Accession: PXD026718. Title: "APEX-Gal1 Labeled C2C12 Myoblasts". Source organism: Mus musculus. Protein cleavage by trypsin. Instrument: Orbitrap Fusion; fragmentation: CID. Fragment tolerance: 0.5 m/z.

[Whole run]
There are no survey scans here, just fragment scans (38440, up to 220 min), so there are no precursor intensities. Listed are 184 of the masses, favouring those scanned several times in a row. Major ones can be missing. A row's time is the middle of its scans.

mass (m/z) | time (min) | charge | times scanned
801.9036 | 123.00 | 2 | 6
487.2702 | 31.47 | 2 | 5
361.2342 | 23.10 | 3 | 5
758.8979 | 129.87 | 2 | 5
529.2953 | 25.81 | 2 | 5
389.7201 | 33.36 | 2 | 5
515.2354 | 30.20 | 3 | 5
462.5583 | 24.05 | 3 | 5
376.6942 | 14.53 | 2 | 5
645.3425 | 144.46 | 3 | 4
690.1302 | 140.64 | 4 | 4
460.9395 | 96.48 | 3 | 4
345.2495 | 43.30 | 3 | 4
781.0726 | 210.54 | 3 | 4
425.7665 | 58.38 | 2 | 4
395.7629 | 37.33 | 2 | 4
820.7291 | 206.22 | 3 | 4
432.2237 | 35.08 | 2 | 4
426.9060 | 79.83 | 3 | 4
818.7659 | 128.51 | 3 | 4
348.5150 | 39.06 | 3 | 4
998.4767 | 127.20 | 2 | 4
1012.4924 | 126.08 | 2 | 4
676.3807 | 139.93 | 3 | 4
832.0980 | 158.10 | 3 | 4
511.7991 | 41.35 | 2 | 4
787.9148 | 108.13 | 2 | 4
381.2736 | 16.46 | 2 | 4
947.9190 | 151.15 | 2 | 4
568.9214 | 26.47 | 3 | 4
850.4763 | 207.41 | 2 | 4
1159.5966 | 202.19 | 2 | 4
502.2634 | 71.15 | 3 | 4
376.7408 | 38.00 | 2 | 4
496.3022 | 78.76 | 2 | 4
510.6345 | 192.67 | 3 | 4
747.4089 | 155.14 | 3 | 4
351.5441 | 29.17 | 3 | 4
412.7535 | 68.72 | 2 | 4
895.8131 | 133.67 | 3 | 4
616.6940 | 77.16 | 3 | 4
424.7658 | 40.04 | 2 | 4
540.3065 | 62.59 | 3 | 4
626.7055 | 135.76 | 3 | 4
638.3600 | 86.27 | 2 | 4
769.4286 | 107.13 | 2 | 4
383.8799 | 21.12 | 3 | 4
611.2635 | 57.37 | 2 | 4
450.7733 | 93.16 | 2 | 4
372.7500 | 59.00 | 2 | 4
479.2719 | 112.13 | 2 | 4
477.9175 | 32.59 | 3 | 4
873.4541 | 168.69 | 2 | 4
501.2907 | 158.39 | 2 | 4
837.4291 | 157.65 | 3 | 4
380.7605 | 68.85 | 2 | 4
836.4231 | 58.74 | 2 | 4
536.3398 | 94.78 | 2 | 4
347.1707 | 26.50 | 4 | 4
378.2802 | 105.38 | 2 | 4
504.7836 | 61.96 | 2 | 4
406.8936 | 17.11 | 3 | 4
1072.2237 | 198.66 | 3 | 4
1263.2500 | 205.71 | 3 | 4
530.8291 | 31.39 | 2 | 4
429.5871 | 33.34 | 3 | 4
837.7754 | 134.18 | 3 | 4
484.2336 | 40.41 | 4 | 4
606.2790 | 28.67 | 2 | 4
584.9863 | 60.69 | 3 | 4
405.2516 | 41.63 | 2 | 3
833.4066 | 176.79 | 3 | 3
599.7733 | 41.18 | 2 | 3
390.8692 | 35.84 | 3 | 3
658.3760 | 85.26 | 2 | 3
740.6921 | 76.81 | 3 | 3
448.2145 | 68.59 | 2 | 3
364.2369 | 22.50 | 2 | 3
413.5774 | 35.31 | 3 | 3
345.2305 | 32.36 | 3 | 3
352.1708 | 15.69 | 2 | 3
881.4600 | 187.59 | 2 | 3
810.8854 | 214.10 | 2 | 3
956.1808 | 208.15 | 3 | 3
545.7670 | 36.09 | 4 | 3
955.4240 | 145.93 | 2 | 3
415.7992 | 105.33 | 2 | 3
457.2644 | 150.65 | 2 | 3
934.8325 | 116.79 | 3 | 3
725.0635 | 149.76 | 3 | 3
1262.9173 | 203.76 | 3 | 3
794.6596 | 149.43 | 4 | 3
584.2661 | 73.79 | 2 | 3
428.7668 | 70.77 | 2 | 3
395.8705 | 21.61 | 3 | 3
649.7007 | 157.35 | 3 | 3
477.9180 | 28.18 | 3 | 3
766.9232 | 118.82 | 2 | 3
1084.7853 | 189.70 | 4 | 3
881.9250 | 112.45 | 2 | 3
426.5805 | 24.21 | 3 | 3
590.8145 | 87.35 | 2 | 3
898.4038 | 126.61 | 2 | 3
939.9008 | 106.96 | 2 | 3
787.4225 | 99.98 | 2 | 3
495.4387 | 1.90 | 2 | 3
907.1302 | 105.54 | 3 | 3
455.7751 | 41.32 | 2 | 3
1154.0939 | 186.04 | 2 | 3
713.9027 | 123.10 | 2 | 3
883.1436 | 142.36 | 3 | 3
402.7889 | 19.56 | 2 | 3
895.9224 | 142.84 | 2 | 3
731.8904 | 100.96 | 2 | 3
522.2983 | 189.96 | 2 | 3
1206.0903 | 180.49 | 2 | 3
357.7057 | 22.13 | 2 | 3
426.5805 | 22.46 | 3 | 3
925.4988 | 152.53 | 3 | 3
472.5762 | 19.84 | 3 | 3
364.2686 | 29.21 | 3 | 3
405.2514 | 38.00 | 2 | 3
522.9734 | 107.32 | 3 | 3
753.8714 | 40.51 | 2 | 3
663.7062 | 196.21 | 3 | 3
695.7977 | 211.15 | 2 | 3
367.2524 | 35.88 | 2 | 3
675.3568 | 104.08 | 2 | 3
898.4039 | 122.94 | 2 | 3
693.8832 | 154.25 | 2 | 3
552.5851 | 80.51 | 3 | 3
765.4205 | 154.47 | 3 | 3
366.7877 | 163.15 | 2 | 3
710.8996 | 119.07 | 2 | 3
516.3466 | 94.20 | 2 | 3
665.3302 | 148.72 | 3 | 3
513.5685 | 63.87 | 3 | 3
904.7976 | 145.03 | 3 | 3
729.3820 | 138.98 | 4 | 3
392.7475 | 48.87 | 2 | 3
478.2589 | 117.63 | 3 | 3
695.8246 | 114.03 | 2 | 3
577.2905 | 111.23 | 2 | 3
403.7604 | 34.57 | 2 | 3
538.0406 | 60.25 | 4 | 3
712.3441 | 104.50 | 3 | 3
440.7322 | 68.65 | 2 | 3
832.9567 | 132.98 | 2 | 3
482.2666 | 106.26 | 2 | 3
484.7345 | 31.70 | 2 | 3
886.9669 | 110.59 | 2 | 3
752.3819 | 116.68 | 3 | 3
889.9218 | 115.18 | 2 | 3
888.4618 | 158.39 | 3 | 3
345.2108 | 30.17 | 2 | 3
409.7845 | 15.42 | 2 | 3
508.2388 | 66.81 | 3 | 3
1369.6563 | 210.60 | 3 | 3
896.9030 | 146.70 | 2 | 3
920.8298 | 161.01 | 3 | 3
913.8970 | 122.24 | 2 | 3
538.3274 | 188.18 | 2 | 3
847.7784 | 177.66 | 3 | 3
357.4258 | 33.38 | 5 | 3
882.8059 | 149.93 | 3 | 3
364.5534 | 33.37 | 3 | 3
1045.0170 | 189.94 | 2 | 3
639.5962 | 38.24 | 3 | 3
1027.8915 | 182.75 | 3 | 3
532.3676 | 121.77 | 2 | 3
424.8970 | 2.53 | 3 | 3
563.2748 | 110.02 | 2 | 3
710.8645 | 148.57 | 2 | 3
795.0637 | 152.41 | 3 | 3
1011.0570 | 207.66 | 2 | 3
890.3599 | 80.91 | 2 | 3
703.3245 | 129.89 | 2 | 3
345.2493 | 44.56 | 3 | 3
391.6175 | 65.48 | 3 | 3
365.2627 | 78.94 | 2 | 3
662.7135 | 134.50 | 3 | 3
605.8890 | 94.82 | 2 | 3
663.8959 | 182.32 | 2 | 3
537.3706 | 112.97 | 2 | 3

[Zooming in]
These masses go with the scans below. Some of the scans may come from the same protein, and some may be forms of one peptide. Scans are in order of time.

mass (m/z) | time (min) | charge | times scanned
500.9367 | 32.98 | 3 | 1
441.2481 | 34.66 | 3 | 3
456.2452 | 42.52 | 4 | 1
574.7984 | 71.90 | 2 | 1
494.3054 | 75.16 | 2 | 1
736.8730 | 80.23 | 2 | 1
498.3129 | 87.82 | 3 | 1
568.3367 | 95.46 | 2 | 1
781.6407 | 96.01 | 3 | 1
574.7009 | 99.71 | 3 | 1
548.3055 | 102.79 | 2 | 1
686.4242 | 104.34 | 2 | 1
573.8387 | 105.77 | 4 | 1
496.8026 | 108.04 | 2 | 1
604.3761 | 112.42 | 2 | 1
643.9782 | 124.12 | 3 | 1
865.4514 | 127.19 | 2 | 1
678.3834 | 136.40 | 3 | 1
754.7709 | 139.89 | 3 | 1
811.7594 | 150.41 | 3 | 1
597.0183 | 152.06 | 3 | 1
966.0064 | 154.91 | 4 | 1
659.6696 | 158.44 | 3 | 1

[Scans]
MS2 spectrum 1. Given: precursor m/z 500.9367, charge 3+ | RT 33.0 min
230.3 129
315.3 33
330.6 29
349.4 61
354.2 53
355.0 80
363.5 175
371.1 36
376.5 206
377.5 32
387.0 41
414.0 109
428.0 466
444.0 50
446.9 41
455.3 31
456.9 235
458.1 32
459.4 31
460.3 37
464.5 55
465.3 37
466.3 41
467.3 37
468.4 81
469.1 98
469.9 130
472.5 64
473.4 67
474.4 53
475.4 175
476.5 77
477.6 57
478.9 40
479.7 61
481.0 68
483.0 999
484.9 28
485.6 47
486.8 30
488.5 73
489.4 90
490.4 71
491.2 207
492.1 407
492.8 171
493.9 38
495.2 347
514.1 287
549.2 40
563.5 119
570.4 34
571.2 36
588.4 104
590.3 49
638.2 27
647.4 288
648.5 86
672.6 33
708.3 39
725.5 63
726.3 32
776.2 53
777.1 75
Explained peaks: b7^2+ (363.5) | y1 (376.5) | y1 isotope (377.5) | b8^2+ (428.0) | y2 (475.4) | y2 isotope (476.5) | y7-18^2+ (492.1) | p-18^3+ (495.2) | b10^2+ (514.1) | b11^2+ (563.5) | b6 (588.4) | y4 (647.4) | y4 isotope (648.5) | b7 (725.5) | b7 isotope (726.3)
Plausible peptides:
1. RSVSASHEGDVK[TMT6plex] [very high, 99%]
Protein: Delta(14)-sterol reductase LBR (Lbr, Q3U9G9)

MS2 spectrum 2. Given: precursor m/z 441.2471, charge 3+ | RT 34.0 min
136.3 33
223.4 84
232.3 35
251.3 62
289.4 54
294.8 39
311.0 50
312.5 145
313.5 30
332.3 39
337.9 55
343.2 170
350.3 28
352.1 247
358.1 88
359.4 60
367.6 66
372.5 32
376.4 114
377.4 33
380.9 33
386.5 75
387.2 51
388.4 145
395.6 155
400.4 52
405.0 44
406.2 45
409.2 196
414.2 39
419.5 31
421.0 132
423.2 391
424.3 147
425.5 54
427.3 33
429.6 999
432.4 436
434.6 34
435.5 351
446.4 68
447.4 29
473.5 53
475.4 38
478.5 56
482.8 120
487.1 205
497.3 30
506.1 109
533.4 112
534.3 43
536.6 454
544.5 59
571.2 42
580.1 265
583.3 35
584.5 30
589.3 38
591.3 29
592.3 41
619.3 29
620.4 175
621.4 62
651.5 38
Explained peaks: b2^2+ (223.4) | b5^2+ (352.1) | b6^2+ (395.6) | p-18^3+ (435.5) | y4 (446.4) | y5 (533.4) | y5 isotope (534.3) | y6 (620.4) | y6 isotope (621.4)
Plausible peptides:
1. K[TMT6plex]SGSISSSPSR [low, 40%]
2. [TMT6plex]-KSGSISSSPSR [very low, 10%]
3. anything else [low, 50%]
The site of the modification is ambiguous.
Protein: Delta(14)-sterol reductase LBR (Lbr, Q3U9G9), if the peptide is right

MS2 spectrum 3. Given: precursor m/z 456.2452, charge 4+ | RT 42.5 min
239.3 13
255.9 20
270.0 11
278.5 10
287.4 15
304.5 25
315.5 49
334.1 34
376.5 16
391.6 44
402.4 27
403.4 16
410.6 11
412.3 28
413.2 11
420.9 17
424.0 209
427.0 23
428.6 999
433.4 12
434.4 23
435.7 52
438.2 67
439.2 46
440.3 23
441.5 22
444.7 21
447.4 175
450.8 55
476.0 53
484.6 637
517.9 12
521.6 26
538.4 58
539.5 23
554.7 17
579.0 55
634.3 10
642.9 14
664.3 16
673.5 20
Explained peaks: y5^2+ (428.6) | b8^2+ (484.6) | b4 (538.4) | b4 isotope (539.5) | y8^2+ (579.0)
Plausible peptides:
1. FRPHQDADPEK[TMT6plex]PR [very high, 99%]
Protein: Cell surface hyaluronidase (Cemip2, Q5FWI3)

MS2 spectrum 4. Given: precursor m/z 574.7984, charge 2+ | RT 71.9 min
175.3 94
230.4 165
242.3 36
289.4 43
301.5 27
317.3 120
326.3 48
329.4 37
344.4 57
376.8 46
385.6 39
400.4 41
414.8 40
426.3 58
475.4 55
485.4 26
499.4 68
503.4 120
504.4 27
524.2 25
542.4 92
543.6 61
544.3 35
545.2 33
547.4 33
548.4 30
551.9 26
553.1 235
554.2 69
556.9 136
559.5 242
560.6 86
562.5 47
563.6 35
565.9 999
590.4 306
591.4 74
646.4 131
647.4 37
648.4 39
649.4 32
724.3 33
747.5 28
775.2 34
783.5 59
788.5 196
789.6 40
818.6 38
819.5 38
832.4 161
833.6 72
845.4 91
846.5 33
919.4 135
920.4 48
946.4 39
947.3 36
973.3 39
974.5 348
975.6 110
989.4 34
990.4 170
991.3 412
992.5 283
Explained peaks: y1 (175.3) | a1 (289.4) | b1 (317.3) | a2 (475.4) | b2-18 (485.4) | b2 (503.4) | b2 isotope (504.4) | y5-17 (542.4) | y5 (559.5) | y5 isotope (560.6) | a3 (562.5) | p-18^2+ (565.9) | b3 (590.4) | b3 isotope (591.4) | y6 (646.4) | y6 isotope (647.4) | b5 (788.5) | b5 isotope (789.6) | y7 (832.4) | b6 (845.4) | b6 isotope (846.5) | b7 (974.5) | b7 isotope (975.6)
Plausible peptides:
1. [TMT6plex]-SWSPTGER [very high, 98%]
Protein: Hematopoietic progenitor cell antigen CD34 (Cd34, Q64314)

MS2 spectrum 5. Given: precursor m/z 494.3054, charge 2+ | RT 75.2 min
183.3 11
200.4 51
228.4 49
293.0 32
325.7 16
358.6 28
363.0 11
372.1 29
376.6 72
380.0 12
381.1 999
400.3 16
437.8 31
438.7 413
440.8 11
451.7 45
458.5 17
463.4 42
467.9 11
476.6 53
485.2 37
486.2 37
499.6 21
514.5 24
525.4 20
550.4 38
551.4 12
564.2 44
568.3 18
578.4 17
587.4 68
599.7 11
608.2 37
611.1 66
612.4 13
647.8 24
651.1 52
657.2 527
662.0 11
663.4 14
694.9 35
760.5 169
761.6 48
Explained peaks: b2 (228.4) | y5^2+ (381.1) | y2 (463.4) | b5 (525.4) | y3 (550.4) | y3 isotope (551.4) | y5 (760.5) | y5 isotope (761.6)
Plausible peptides:
1. NLPLSSK[TMT6plex] [high, 90%]
Protein: Integrin beta-5 (Itgb5, O70309)

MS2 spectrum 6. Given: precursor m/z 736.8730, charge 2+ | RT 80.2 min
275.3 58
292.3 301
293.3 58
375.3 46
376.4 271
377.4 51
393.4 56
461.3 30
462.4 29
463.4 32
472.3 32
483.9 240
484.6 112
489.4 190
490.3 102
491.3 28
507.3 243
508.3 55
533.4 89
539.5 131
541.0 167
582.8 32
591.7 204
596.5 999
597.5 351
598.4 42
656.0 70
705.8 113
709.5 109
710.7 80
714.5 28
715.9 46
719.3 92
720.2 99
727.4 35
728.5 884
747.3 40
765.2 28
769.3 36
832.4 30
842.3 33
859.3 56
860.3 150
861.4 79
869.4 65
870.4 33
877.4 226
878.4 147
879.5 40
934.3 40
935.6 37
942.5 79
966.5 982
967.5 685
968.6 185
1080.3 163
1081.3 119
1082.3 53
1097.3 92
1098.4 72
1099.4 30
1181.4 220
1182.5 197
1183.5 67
Explained peaks: b2-17 (275.3) | b2 (292.3) | b3-18 (375.3) | y1 (376.4) | y1 isotope (377.4) | b3 (393.4) | y6^2+ (483.9) | b4-18 (489.4) | b4 (507.3) | b4 isotope (508.3) | y2 (539.5) | y7^2+ (541.0) | y8^2+ (591.7) | y3 (596.5) | y3 isotope (597.5) | y4 (709.5) | b6-17 (747.3) | b7-17 (860.3) | b7-17 isotope (861.4) | y5 (869.4) | y5 isotope (870.4) | b7 (877.4) | b7 isotope (878.4) | b8 (934.3) | y6 (966.5) | y6 isotope (967.5) | y7 or b9-17 (1080.3) | b9 (1097.3) | b9 isotope (1098.4) | y8 (1181.4) | y8 isotope (1182.5)
Plausible peptides:
1. YQTNPC[Carbamidomethyl]IGYK[TMT6plex] [very high, 99%]
Protein: Integrin beta-5 (Itgb5, O70309)

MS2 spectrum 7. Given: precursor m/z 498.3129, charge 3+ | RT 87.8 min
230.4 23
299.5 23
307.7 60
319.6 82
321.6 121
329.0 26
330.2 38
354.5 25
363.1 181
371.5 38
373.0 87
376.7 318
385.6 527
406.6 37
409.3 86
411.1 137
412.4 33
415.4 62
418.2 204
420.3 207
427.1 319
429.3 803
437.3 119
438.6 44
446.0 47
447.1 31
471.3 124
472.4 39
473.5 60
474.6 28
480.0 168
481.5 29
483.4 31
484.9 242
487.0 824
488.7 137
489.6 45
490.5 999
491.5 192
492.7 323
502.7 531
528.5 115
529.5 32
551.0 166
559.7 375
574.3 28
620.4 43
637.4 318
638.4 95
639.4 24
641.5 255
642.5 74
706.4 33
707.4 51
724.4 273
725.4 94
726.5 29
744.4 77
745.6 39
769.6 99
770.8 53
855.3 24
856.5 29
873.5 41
Explained peaks: b4^2+ (321.6) | y4^2+ (363.1) | b5^2+ (385.6) | y5^2+ (427.1) | b6^2+ (429.3) | b2 (471.3) | y6^2+ (483.4) | y2 (490.5) | y2 isotope (491.5) | p-18^3+ (492.7) | b7^2+ (502.7) | b3 (528.5) | b3 isotope (529.5) | b8^2+ (559.7) | y3-17 (620.4) | y3 (637.4) | y3 isotope (638.4) | b4 (641.5) | b4 isotope (642.5) | y4 (724.4) | y4 isotope (725.4) | b5 (769.6) | b6 (856.5)
Plausible peptides:
1. K[TMT6plex]LGIQSFNK[TMT6plex] [moderate, 70%]
2. [TMT6plex]-KLGIQSFNK[TMT6plex] [very low, 25%]
The site of the modification is ambiguous.
Protein: Hematopoietic progenitor cell antigen CD34 (Cd34, Q64314)

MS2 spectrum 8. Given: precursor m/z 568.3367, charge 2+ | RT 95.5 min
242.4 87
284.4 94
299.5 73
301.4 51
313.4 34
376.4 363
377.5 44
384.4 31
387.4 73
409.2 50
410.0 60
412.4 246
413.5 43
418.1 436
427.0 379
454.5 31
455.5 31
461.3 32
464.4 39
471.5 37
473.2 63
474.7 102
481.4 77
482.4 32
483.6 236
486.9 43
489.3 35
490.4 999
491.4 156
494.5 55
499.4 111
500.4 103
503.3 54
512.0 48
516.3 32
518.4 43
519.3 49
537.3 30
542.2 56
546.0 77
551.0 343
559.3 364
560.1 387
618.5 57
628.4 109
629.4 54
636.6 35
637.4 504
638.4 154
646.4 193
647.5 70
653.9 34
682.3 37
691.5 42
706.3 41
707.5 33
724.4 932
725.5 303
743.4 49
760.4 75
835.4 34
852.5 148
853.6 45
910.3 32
Explained peaks: b3 (284.4) | y1 (376.4) | y1 isotope (377.5) | b4 (412.4) | b4 isotope (413.5) | y5^2+ (427.0) | b5-18 (481.4) | y6^2+ (483.6) | y2 (490.4) | y2 isotope (491.4) | b5 (499.4) | p-18^2+ (559.3) | b6-18 (628.4) | y3 (637.4) | y3 isotope (638.4) | b6 (646.4) | b6 isotope (647.5) | y4 (724.4) | y4 isotope (725.5) | b7-17 (743.4) | b7 (760.4) | y5 (852.5) | y5 isotope (853.6)
Plausible peptides:
1. LGIQSFNK[TMT6plex] [very high, 99%]
Protein: Hematopoietic progenitor cell antigen CD34 (Cd34, Q64314)

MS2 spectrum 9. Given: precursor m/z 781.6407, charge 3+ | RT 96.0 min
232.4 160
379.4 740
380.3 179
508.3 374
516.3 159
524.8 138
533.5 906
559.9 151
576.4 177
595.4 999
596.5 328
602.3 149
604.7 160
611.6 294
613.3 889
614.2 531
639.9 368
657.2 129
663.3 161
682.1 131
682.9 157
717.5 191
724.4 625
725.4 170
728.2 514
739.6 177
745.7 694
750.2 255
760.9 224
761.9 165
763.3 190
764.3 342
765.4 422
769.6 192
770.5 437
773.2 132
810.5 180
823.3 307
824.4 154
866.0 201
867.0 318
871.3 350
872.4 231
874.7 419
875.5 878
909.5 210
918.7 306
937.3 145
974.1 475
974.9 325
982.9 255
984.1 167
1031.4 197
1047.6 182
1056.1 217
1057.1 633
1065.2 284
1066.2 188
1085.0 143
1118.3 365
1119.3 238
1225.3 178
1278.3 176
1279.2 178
Explained peaks: y2 (232.4) | y3 (379.4) | y3 isotope (380.3) | y4 (508.3) | y8^2+ (516.3) | y9^2+ (559.9) | b3 (576.4) | y5 (595.4) | y5 isotope (596.5) | b8^2+ (613.3) | y10^2+ (639.9) | b9^2+ (657.2) | b4 (663.3) | y6 (724.4) | y6 isotope (725.4) | y12^2+ (760.9) | b11^2+ (810.5) | b5 (823.3) | b5 isotope (824.4) | b12-18^2+ (866.0) | y7 (871.3) | y7 isotope (872.4) | b12^2+ (874.7) | b13-18^2+ or a6 (909.5) | b13^2+ (918.7) | b6 (937.3) | b14-18^2+ (974.1) | b14^2+ (982.9) | y8 (1031.4) | b15-18^2+ or b7-18 (1047.6) | b7 (1065.2) | b7 isotope (1066.2) | b16^2+ (1085.0) | y9 (1118.3) | y9 isotope (1119.3)
Plausible peptides:
1. [TMT6plex]-GEC[Carbamidomethyl]SC[Carbamidomethyl]NQC[Carbamidomethyl]SC[Carbamidomethyl]FESEFGR [very high, 99%]
Protein: Integrin beta-5 (Itgb5, O70309)

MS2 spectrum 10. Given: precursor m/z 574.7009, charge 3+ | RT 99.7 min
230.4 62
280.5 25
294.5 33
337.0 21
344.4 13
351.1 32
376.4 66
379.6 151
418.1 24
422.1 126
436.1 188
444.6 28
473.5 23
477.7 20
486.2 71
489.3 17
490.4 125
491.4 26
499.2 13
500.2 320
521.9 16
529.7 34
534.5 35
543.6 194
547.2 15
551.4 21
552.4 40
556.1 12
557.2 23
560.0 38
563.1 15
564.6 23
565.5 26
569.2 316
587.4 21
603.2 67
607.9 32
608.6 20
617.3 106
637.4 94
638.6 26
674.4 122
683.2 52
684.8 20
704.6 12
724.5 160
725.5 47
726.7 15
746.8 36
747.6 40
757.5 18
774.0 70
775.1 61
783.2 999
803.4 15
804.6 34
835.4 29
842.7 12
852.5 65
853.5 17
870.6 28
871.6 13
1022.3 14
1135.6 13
Compared with scan 8, the neutral mass is about 586.42 Da heavier. The peaks in common include that scan's y1, y2, y3, y4 and y5. Shifted by that mass: scan 8's b3 to 870.6 (b4 here).
Explained peaks: y1 (376.4) | b3^2+ (379.6) | b4^2+ (436.1) | y2 (490.4) | y2 isotope (491.4) | b5^2+ (500.2) | b6^2+ (543.6) | b1 (587.4) | b7^2+ (617.3) | y3 (637.4) | y3 isotope (638.6) | y4 (724.5) | y4 isotope (725.5) | y5 (852.5) | y5 isotope (853.5) | b4 (870.6) | b4 isotope (871.6)
Plausible peptides:
1. [TMT6plex]-K[TMT6plex]LGIQSFNK[TMT6plex] [very high, 99%]
Protein: Hematopoietic progenitor cell antigen CD34 (Cd34, Q64314)

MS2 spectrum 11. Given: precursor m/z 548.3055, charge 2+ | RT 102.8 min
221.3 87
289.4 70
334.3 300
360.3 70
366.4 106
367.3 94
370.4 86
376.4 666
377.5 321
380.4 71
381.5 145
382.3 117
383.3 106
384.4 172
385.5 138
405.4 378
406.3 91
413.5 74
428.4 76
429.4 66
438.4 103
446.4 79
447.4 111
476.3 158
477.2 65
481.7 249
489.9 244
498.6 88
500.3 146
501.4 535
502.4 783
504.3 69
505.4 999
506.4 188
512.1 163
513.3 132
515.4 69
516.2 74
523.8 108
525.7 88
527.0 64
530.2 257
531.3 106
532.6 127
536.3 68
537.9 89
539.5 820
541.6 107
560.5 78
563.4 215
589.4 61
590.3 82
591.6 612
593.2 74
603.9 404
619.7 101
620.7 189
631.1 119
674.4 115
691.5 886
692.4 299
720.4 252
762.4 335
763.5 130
Explained peaks: b2 (221.3) | b3 (334.3) | y1 (376.4) | b4 (405.4) | b4 isotope (406.3) | y5^2+ (438.4) | y2 (505.4) | y2 isotope (506.4) | p-18^2+ (539.5) | b5 (591.6) | y3 (691.5) | y3 isotope (692.4) | b6 (720.4) | y4 (762.4) | y4 isotope (763.5)
Plausible peptides:
1. YGLAWEK[TMT6plex] [high, 90%]
Protein: Delta(14)-sterol reductase LBR (Lbr, Q3U9G9)

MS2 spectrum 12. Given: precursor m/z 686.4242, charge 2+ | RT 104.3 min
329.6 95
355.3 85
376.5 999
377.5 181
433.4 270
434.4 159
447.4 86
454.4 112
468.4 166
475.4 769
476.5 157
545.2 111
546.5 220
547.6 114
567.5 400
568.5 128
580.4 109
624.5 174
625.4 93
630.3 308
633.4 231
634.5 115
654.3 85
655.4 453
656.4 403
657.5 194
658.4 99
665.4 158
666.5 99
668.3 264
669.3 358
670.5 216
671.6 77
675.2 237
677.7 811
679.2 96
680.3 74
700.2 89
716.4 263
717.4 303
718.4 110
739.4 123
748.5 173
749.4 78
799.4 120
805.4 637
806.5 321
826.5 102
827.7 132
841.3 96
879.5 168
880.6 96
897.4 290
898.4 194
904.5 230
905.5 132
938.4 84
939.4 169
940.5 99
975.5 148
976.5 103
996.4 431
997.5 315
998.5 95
Explained peaks: y1 (376.5) | y1 isotope (377.5) | b5 (468.4) | y2 (475.4) | y2 isotope (476.5) | y3 (546.5) | b6 (567.5) | b6 isotope (568.5) | y10^2+ (580.4) | b7 (624.5) | b7 isotope (625.4) | y11^2+ (630.3) | y4 (633.4) | y4 isotope (634.5) | p-18^2+ (677.7) | b8 (739.4) | y5 (748.5) | y5 isotope (749.4) | y6 (805.4) | y6 isotope (806.5) | b9 (826.5) | b10-18 (879.5) | b10-18 isotope (880.6) | b10 (897.4) | b10 isotope (898.4) | y7 (904.5) | y7 isotope (905.5) | y8 (975.5) | y8 isotope (976.5) | b11 (996.4) | b11 isotope (997.5)
Plausible peptides:
1. IVAIAVGDSAVK[TMT6plex] [very high, 99%]
Protein: Cell surface hyaluronidase (Cemip2, Q5FWI3)

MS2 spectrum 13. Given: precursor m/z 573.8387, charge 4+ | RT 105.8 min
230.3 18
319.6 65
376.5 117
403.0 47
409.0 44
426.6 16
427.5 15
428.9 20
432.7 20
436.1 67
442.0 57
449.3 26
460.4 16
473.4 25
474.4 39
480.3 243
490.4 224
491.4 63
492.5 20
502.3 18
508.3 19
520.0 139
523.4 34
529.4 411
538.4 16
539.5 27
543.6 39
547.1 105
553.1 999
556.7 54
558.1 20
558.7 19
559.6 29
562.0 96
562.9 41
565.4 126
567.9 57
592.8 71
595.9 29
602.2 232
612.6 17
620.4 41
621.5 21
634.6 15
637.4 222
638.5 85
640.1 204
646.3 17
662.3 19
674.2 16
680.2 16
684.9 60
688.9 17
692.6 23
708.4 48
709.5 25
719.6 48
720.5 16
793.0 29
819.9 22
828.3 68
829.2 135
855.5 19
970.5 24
Explained peaks: y1 (376.5) | y2-17 (473.4) | b9^3+ (480.3) | y2 (490.4) | y2 isotope (491.4) | b10^3+ (529.4) | b11^3+ (553.1) | a1 (559.6) | b6^2+ (562.0) | b12^3+ (602.2) | y3 (637.4) | y3 isotope (638.5) | b13^3+ (640.1) | y4 (708.4) | y4 isotope (709.5) | b9^2+ (719.6) | b10^2+ (793.0) | y6 (970.5)
Plausible peptides:
1. [TMT6plex]-K[TMT6plex]PISTHTVDFAFNK[TMT6plex] [very high, 99%]
Protein: Integrin beta-5 (Itgb5, O70309)

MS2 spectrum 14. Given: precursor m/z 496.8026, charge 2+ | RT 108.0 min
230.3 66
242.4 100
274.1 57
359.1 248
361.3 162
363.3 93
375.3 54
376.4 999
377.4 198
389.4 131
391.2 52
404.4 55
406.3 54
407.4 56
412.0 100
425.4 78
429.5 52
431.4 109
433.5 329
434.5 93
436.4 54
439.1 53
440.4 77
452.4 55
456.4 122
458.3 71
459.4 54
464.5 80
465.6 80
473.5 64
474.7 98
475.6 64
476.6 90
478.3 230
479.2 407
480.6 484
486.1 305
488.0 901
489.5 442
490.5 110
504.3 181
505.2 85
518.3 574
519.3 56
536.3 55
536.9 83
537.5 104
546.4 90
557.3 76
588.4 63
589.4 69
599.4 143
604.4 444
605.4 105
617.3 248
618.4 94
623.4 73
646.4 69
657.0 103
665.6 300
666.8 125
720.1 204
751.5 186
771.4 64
Explained peaks: b3 (242.4) | y1 (376.4) | y1 isotope (377.4) | b4 (389.4) | y5^2+ (412.0) | y6^2+ (440.4) | p-18^2+ (488.0) | y2 (489.5) | y2 isotope (490.5) | b5 (504.3) | a6 (589.4) | b6-18 (599.4) | y3 (604.4) | y3 isotope (605.4) | b6 (617.3) | b6 isotope (618.4) | y4 (751.5)
Plausible peptides:
1. LGAFDLK[TMT6plex] [very high, 99%]
Protein: Delta(14)-sterol reductase LBR (Lbr, Q3U9G9) (or a close relative)

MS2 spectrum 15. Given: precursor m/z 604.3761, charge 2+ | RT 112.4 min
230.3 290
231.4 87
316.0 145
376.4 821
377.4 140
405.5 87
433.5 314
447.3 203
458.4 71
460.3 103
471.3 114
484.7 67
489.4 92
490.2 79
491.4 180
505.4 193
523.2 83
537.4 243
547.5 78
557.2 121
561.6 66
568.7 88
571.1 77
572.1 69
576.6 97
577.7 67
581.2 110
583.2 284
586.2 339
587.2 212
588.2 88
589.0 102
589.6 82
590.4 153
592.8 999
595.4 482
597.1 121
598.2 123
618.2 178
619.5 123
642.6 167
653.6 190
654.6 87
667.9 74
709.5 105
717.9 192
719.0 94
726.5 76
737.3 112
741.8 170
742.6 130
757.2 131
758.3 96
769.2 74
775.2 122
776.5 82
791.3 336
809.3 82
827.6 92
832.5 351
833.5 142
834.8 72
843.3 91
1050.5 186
Explained peaks: y1 (376.4) | y1 isotope (377.4) | b3 (471.3) | y2 (491.4) | y3 (590.4) | p-18^2+ (595.4) | y4 (737.3) | b6 (832.5) | b6 isotope (833.5)
Plausible peptides:
1. [TMT6plex]-AGLFVDK[TMT6plex] [high, 85%]
2. anything else [very low, 15%]
Protein: Cell surface hyaluronidase (Cemip2, Q5FWI3)

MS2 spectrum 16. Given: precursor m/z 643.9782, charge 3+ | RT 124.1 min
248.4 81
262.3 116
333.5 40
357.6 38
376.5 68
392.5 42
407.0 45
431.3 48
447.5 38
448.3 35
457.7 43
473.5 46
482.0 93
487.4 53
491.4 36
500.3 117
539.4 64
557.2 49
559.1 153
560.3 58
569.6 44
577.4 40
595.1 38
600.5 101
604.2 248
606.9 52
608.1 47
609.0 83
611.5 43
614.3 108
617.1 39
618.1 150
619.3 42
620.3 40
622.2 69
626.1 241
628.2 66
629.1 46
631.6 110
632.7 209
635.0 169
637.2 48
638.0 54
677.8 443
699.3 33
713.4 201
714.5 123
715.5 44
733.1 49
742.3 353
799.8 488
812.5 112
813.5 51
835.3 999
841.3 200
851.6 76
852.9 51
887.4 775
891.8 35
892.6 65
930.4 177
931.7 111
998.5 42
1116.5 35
Explained peaks: b2 (262.3) | y6^2+ (482.0) | y7^2+ (539.4) | b5-18 (559.1) | b5 (577.4) | y8^2+ (604.2) | y9^2+ (677.8) | y10^2+ (742.3) | y11^2+ (799.8) | y12^2+ (835.3)
Plausible peptides:
1. FNADEFEDMVAEK[TMT6plex]R [very high, 99%]
Protein: Large ribosomal subunit protein uL16 (Rpl10, Q6ZWV3)

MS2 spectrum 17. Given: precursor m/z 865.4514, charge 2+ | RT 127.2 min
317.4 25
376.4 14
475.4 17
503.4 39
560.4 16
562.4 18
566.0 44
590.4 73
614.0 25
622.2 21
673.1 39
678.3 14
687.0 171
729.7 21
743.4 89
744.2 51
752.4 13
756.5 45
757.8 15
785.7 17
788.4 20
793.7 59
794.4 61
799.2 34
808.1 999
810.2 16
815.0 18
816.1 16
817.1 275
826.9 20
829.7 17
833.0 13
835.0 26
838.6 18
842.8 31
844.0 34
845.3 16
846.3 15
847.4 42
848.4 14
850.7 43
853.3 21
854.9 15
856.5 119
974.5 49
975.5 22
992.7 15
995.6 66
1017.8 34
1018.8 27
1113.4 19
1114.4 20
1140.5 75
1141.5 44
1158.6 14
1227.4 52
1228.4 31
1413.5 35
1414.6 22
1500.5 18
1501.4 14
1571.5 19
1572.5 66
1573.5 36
Compared with scan 4, the neutral mass is about 581.31 Da heavier. Shared peaks include that scan's b1, b2, b3 and b7. Shifted by that mass: that scan's y1 to 756.5 (y6 here), y5 to 1140.5 (y10 here), y6 to 1227.4 (y11 here), y7 to 1413.5 (y12 here).
Explained peaks: b1 (317.4) | b2 (503.4) | b3 (590.4) | b10^2+ or b4 (687.0) | b11^2+ (743.4) | y6 (756.5) | b12^2+ (808.1) | p-18^2+ (856.5) | b7 (974.5) | b7 isotope (975.5) | y10 (1140.5) | y10 isotope (1141.5) | y11 (1227.4) | y11 isotope (1228.4) | y12 (1413.5) | y12 isotope (1414.6)
Plausible peptides:
1. [TMT6plex]-SWSPTGERLELEP [very high, 99%]
Protein: a variant or close relative of Hematopoietic progenitor cell antigen CD34 (Cd34, Q64314)

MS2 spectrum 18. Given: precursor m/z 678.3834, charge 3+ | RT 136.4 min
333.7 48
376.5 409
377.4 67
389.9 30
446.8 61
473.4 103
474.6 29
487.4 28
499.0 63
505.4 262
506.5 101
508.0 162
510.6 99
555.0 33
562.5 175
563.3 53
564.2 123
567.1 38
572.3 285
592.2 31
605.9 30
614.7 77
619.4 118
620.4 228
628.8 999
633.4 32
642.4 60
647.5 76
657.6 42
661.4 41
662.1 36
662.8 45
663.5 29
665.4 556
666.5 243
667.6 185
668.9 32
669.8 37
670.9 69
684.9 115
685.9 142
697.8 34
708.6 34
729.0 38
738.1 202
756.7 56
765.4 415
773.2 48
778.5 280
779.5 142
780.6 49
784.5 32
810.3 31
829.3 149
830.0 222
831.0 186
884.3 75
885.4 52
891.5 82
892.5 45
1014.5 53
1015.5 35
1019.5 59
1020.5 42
Explained peaks: y1 (376.5) | y1 isotope (377.4) | y2 (505.4) | y2 isotope (506.5) | b7^2+ (508.0) | y6^2+ (510.6) | y7^2+ (567.1) | b8^2+ (572.3) | b9-18^2+ (619.4) | b9^2+ (628.8) | y3 (665.4) | y3 isotope (666.5) | b10^2+ (684.9) | b11^2+ (765.4) | y4 (778.5) | y4 isotope (779.5) | b12^2+ (829.3) | y5 (891.5) | y5 isotope (892.5) | b7 (1014.5) | b7 isotope (1015.5) | y6 (1019.5) | y6 isotope (1020.5)
Plausible peptides:
1. EK[TMT6plex]GEDLIQILC[Carbamidomethyl]EK[TMT6plex] [very high, 99%]
Protein: Hematopoietic progenitor cell antigen CD34 (Cd34, Q64314)

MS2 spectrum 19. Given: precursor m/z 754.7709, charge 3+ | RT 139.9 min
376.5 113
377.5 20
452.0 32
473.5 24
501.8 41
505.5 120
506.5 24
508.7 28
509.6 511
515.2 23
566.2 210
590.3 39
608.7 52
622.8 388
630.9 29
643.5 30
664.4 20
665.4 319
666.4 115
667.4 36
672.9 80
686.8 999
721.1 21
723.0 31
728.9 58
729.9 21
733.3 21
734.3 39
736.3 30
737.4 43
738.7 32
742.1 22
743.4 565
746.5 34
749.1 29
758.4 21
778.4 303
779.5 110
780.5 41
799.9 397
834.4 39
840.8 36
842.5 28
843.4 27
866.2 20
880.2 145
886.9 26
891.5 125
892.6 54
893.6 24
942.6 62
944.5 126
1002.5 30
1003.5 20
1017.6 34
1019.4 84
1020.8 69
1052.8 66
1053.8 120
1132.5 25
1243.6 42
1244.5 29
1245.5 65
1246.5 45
Relative to scan 18, this peptide measures about 229.16 Da heavier. Recurring here: that scan's y1, y2, y3, y4, y5 and y6. Shifted by that mass, divided by the ion's charge: that scan's b7^2+ to 622.8, b8^2+ to 686.8, b9^2+ to 743.4, b10^2+ to 799.9.
Explained peaks: y1 (376.5) | y1 isotope (377.5) | y2 (505.5) | y2 isotope (506.5) | b6^2+ (566.2) | b7^2+ (622.8) | y3 (665.4) | y3 isotope (666.4) | b8^2+ (686.8) | b9^2+ (743.4) | y4 (778.4) | y4 isotope (779.5) | b10^2+ (799.9) | y5 (891.5) | y5 isotope (892.6) | b12^2+ (944.5) | b5 (1017.6) | y6 (1019.4) | y7 (1132.5)
Plausible peptides:
1. [TMT6plex]-EK[TMT6plex]GEDLIQILC[Carbamidomethyl]EK[TMT6plex] [very high, 99%]
Protein: Hematopoietic progenitor cell antigen CD34 (Cd34, Q64314)

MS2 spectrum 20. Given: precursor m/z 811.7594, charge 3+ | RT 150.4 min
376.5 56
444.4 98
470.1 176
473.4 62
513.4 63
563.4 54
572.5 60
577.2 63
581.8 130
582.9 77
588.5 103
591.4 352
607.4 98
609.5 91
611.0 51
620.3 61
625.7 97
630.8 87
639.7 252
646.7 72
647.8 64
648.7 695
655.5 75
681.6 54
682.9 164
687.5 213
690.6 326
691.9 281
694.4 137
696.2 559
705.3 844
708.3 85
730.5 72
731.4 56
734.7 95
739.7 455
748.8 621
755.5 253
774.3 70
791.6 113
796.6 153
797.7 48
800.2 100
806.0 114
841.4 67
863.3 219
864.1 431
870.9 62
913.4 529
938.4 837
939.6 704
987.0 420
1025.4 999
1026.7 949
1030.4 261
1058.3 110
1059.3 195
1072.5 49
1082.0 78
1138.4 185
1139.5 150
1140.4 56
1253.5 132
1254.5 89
Explained peaks: y4 (444.4) | y9^2+ (513.4) | y5 (607.4) | b10^2+ (648.7) | y6 (694.4) | b11^2+ (705.3) | b7 (708.3) | b12^2+ (748.8) | y19^3+ (774.3) | y7 (841.4) | y13^2+ (863.3) | y14^2+ (913.4) | y8 (938.4) | y9 (1025.4) | y16^2+ (1030.4) | y17^2+ (1058.3) | b18-18^2+ (1072.5) | y10 (1138.4) | y10 isotope (1139.5) | y11 (1253.5) | y11 isotope (1254.5)
Plausible peptides:
1. LGFGSFVDK[TMT6plex]DISPFSYTAPR [very high, 99%]
Protein: Integrin beta-5 (Itgb5, O70309)

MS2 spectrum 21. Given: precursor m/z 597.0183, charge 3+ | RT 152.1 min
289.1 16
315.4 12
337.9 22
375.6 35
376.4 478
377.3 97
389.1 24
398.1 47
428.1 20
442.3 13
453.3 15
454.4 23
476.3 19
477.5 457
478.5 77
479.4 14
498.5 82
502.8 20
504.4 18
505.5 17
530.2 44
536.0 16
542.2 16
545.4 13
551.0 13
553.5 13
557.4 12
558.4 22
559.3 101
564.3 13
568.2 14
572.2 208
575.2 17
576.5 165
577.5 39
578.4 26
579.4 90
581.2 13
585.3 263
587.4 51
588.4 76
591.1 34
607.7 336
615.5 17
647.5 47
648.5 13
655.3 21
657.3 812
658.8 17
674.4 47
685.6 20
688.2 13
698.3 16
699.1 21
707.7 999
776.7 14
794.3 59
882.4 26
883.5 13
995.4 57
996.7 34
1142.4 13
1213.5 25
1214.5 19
Explained peaks: y1 (376.4) | y1 isotope (377.3) | y6^2+ (454.4) | y2 (477.5) | y2 isotope (478.5) | b9^2+ (498.5) | y3-18 (558.4) | b10^2+ (572.2) | y3 (576.5) | y3 isotope (577.5) | p-18^3+ (591.1) | b11^2+ (607.7) | y4 (647.5) | y4 isotope (648.5) | b6 (655.3) | b12^2+ (657.3) | b13^2+ (707.7) | b8 (882.4) | b8 isotope (883.5) | b11 (1213.5) | b11 isotope (1214.5)
Plausible peptides:
1. LAENNINLIFAVTK[TMT6plex] [very high, 99%]
Protein: Integrin beta-5 (Itgb5, O70309)

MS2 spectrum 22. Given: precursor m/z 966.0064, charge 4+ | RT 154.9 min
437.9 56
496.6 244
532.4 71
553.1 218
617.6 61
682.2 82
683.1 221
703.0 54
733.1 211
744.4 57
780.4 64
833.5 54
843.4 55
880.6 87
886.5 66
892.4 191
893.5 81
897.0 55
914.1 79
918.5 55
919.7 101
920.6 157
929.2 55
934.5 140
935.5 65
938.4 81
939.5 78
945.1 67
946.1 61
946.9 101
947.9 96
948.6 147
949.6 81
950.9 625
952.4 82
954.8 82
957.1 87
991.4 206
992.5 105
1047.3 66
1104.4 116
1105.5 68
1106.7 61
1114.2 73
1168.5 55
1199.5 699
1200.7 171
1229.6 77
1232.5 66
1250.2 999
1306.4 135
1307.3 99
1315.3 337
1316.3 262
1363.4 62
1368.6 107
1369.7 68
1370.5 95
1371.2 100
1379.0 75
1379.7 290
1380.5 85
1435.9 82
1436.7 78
Explained peaks: y13^2+ (780.4) | y15^2+ (880.6) | b8 (892.4) | b8 isotope (893.5) | b9 (991.4) | y8 (992.5) | b10 (1104.4) | b10 isotope (1105.5) | y21^2+ (1199.5) | b22^2+ (1229.6) | y23^2+ (1315.3) | b25^2+ (1371.2) | y25^2+ (1435.9)
Plausible peptides:
1. [TMT6plex]-GSSATGSDVIQMTPQEIAVSLRPGEQTTFQLQVR [high, 90%]
Protein: Integrin beta-5 (Itgb5, O70309)

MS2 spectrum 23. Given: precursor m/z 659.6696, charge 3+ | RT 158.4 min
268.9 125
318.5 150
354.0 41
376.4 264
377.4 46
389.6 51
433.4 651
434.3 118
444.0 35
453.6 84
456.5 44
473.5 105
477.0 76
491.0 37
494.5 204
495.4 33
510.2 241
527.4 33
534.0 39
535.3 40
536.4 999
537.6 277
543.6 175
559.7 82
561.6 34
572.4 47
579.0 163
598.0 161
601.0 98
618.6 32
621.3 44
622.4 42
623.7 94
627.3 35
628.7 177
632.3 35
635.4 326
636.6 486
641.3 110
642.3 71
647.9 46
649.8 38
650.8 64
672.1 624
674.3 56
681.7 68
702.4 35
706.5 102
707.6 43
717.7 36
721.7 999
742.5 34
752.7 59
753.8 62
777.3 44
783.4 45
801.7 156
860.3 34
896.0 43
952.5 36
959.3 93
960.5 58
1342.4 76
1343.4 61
Explained peaks: y2^2+ (268.9) | y3^2+ (318.5) | y4^2+ (354.0) | y1 (376.4) | y1 isotope (377.4) | y6^2+ (453.6) | y7^2+ or b6-17 (510.2) | b6 (527.4) | y2 (536.4) | y2 isotope (537.6) | y8^2+ (559.7) | b12^2+ (601.0) | b13-18^2+ (627.3) | y3 (635.4) | b13^2+ (636.6) | b14^2+ (672.1) | b7 (674.3) | y4 (706.5) | y4 isotope (707.6) | b15^2+ (721.7) | y5 (777.3) | b16^2+ (801.7) | b9 (860.3) | y15^2+ (896.0) | b10 (959.3) | b10 isotope (960.5)
Plausible peptides:
1. DAPEGGFDAVLQAAVC[Carbamidomethyl]K[TMT6plex] [very high, 99%]
Protein: Integrin beta-5 (Itgb5, O70309)

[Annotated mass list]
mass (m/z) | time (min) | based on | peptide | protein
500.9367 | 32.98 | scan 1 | RSVSASHEGDVK[TMT6plex] | Lbr
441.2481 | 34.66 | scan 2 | K[TMT6plex]SGSISSSPSR (only a guess) | Lbr, if the peptide is right
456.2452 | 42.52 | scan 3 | FRPHQDADPEK[TMT6plex]PR | Cemip2
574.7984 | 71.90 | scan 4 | [TMT6plex]-SWSPTGER | Cd34
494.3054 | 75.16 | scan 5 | NLPLSSK[TMT6plex] | Itgb5
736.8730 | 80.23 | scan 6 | YQTNPC[Carbamidomethyl]IGYK[TMT6plex] | Itgb5
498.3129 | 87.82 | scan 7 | K[TMT6plex]LGIQSFNK[TMT6plex] (site uncertain) | Cd34
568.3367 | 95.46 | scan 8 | LGIQSFNK[TMT6plex] | Cd34
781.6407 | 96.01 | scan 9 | [TMT6plex]-GEC[Carbamidomethyl]SC[Carbamidomethyl]NQC[Carbamidomethyl]SC[Carbamidomethyl]FESEFGR | Itgb5
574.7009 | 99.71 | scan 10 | [TMT6plex]-K[TMT6plex]LGIQSFNK[TMT6plex] | Cd34
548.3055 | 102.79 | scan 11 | YGLAWEK[TMT6plex] | Lbr
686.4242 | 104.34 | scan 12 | IVAIAVGDSAVK[TMT6plex] | Cemip2
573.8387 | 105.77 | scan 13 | [TMT6plex]-K[TMT6plex]PISTHTVDFAFNK[TMT6plex] | Itgb5
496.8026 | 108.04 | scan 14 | LGAFDLK[TMT6plex] | Lbr (or a close relative)
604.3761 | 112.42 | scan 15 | [TMT6plex]-AGLFVDK[TMT6plex] | Cemip2
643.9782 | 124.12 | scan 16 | FNADEFEDMVAEK[TMT6plex]R | Rpl10
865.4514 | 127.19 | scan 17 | [TMT6plex]-SWSPTGERLELEP | a variant or close relative of Cd34
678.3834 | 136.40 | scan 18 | EK[TMT6plex]GEDLIQILC[Carbamidomethyl]EK[TMT6plex] | Cd34
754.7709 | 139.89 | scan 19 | [TMT6plex]-EK[TMT6plex]GEDLIQILC[Carbamidomethyl]EK[TMT6plex] | Cd34
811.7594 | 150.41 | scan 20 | LGFGSFVDK[TMT6plex]DISPFSYTAPR | Itgb5
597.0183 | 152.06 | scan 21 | LAENNINLIFAVTK[TMT6plex] | Itgb5
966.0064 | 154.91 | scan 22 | [TMT6plex]-GSSATGSDVIQMTPQEIAVSLRPGEQTTFQLQVR | Itgb5
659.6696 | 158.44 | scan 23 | DAPEGGFDAVLQAAVC[Carbamidomethyl]K[TMT6plex] | Itgb5

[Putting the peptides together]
- Scans 1, 11 and 14: 3 peptides of Delta(14)-sterol reductase LBR (Lbr, Q3U9G9). These scans cover residues 100-111, 389-395 and 606-612 of its 626 residues. 1 of the peptides could also come from a close relative. Scan 2 may belong here too.
- Scans 3, 12 and 15: 3 peptides of Cell surface hyaluronidase (Cemip2, Q5FWI3). These scans cover residues 309-320, 727-733 and 757-769 of its 1383 residues.
- Scans 4, 7, 8, 10, 17, 18 and 19: 5 peptides of Hematopoietic progenitor cell antigen CD34 (Cd34, Q64314) or of its close relatives.
- Scans 5, 6, 9, 13, 20, 21, 22 and 23: 8 peptides of Integrin beta-5 (Itgb5, O70309). These scans cover residues 91-131, 177-206, 244-260, 326-339, 526-542 and 776-789 of its 798 residues.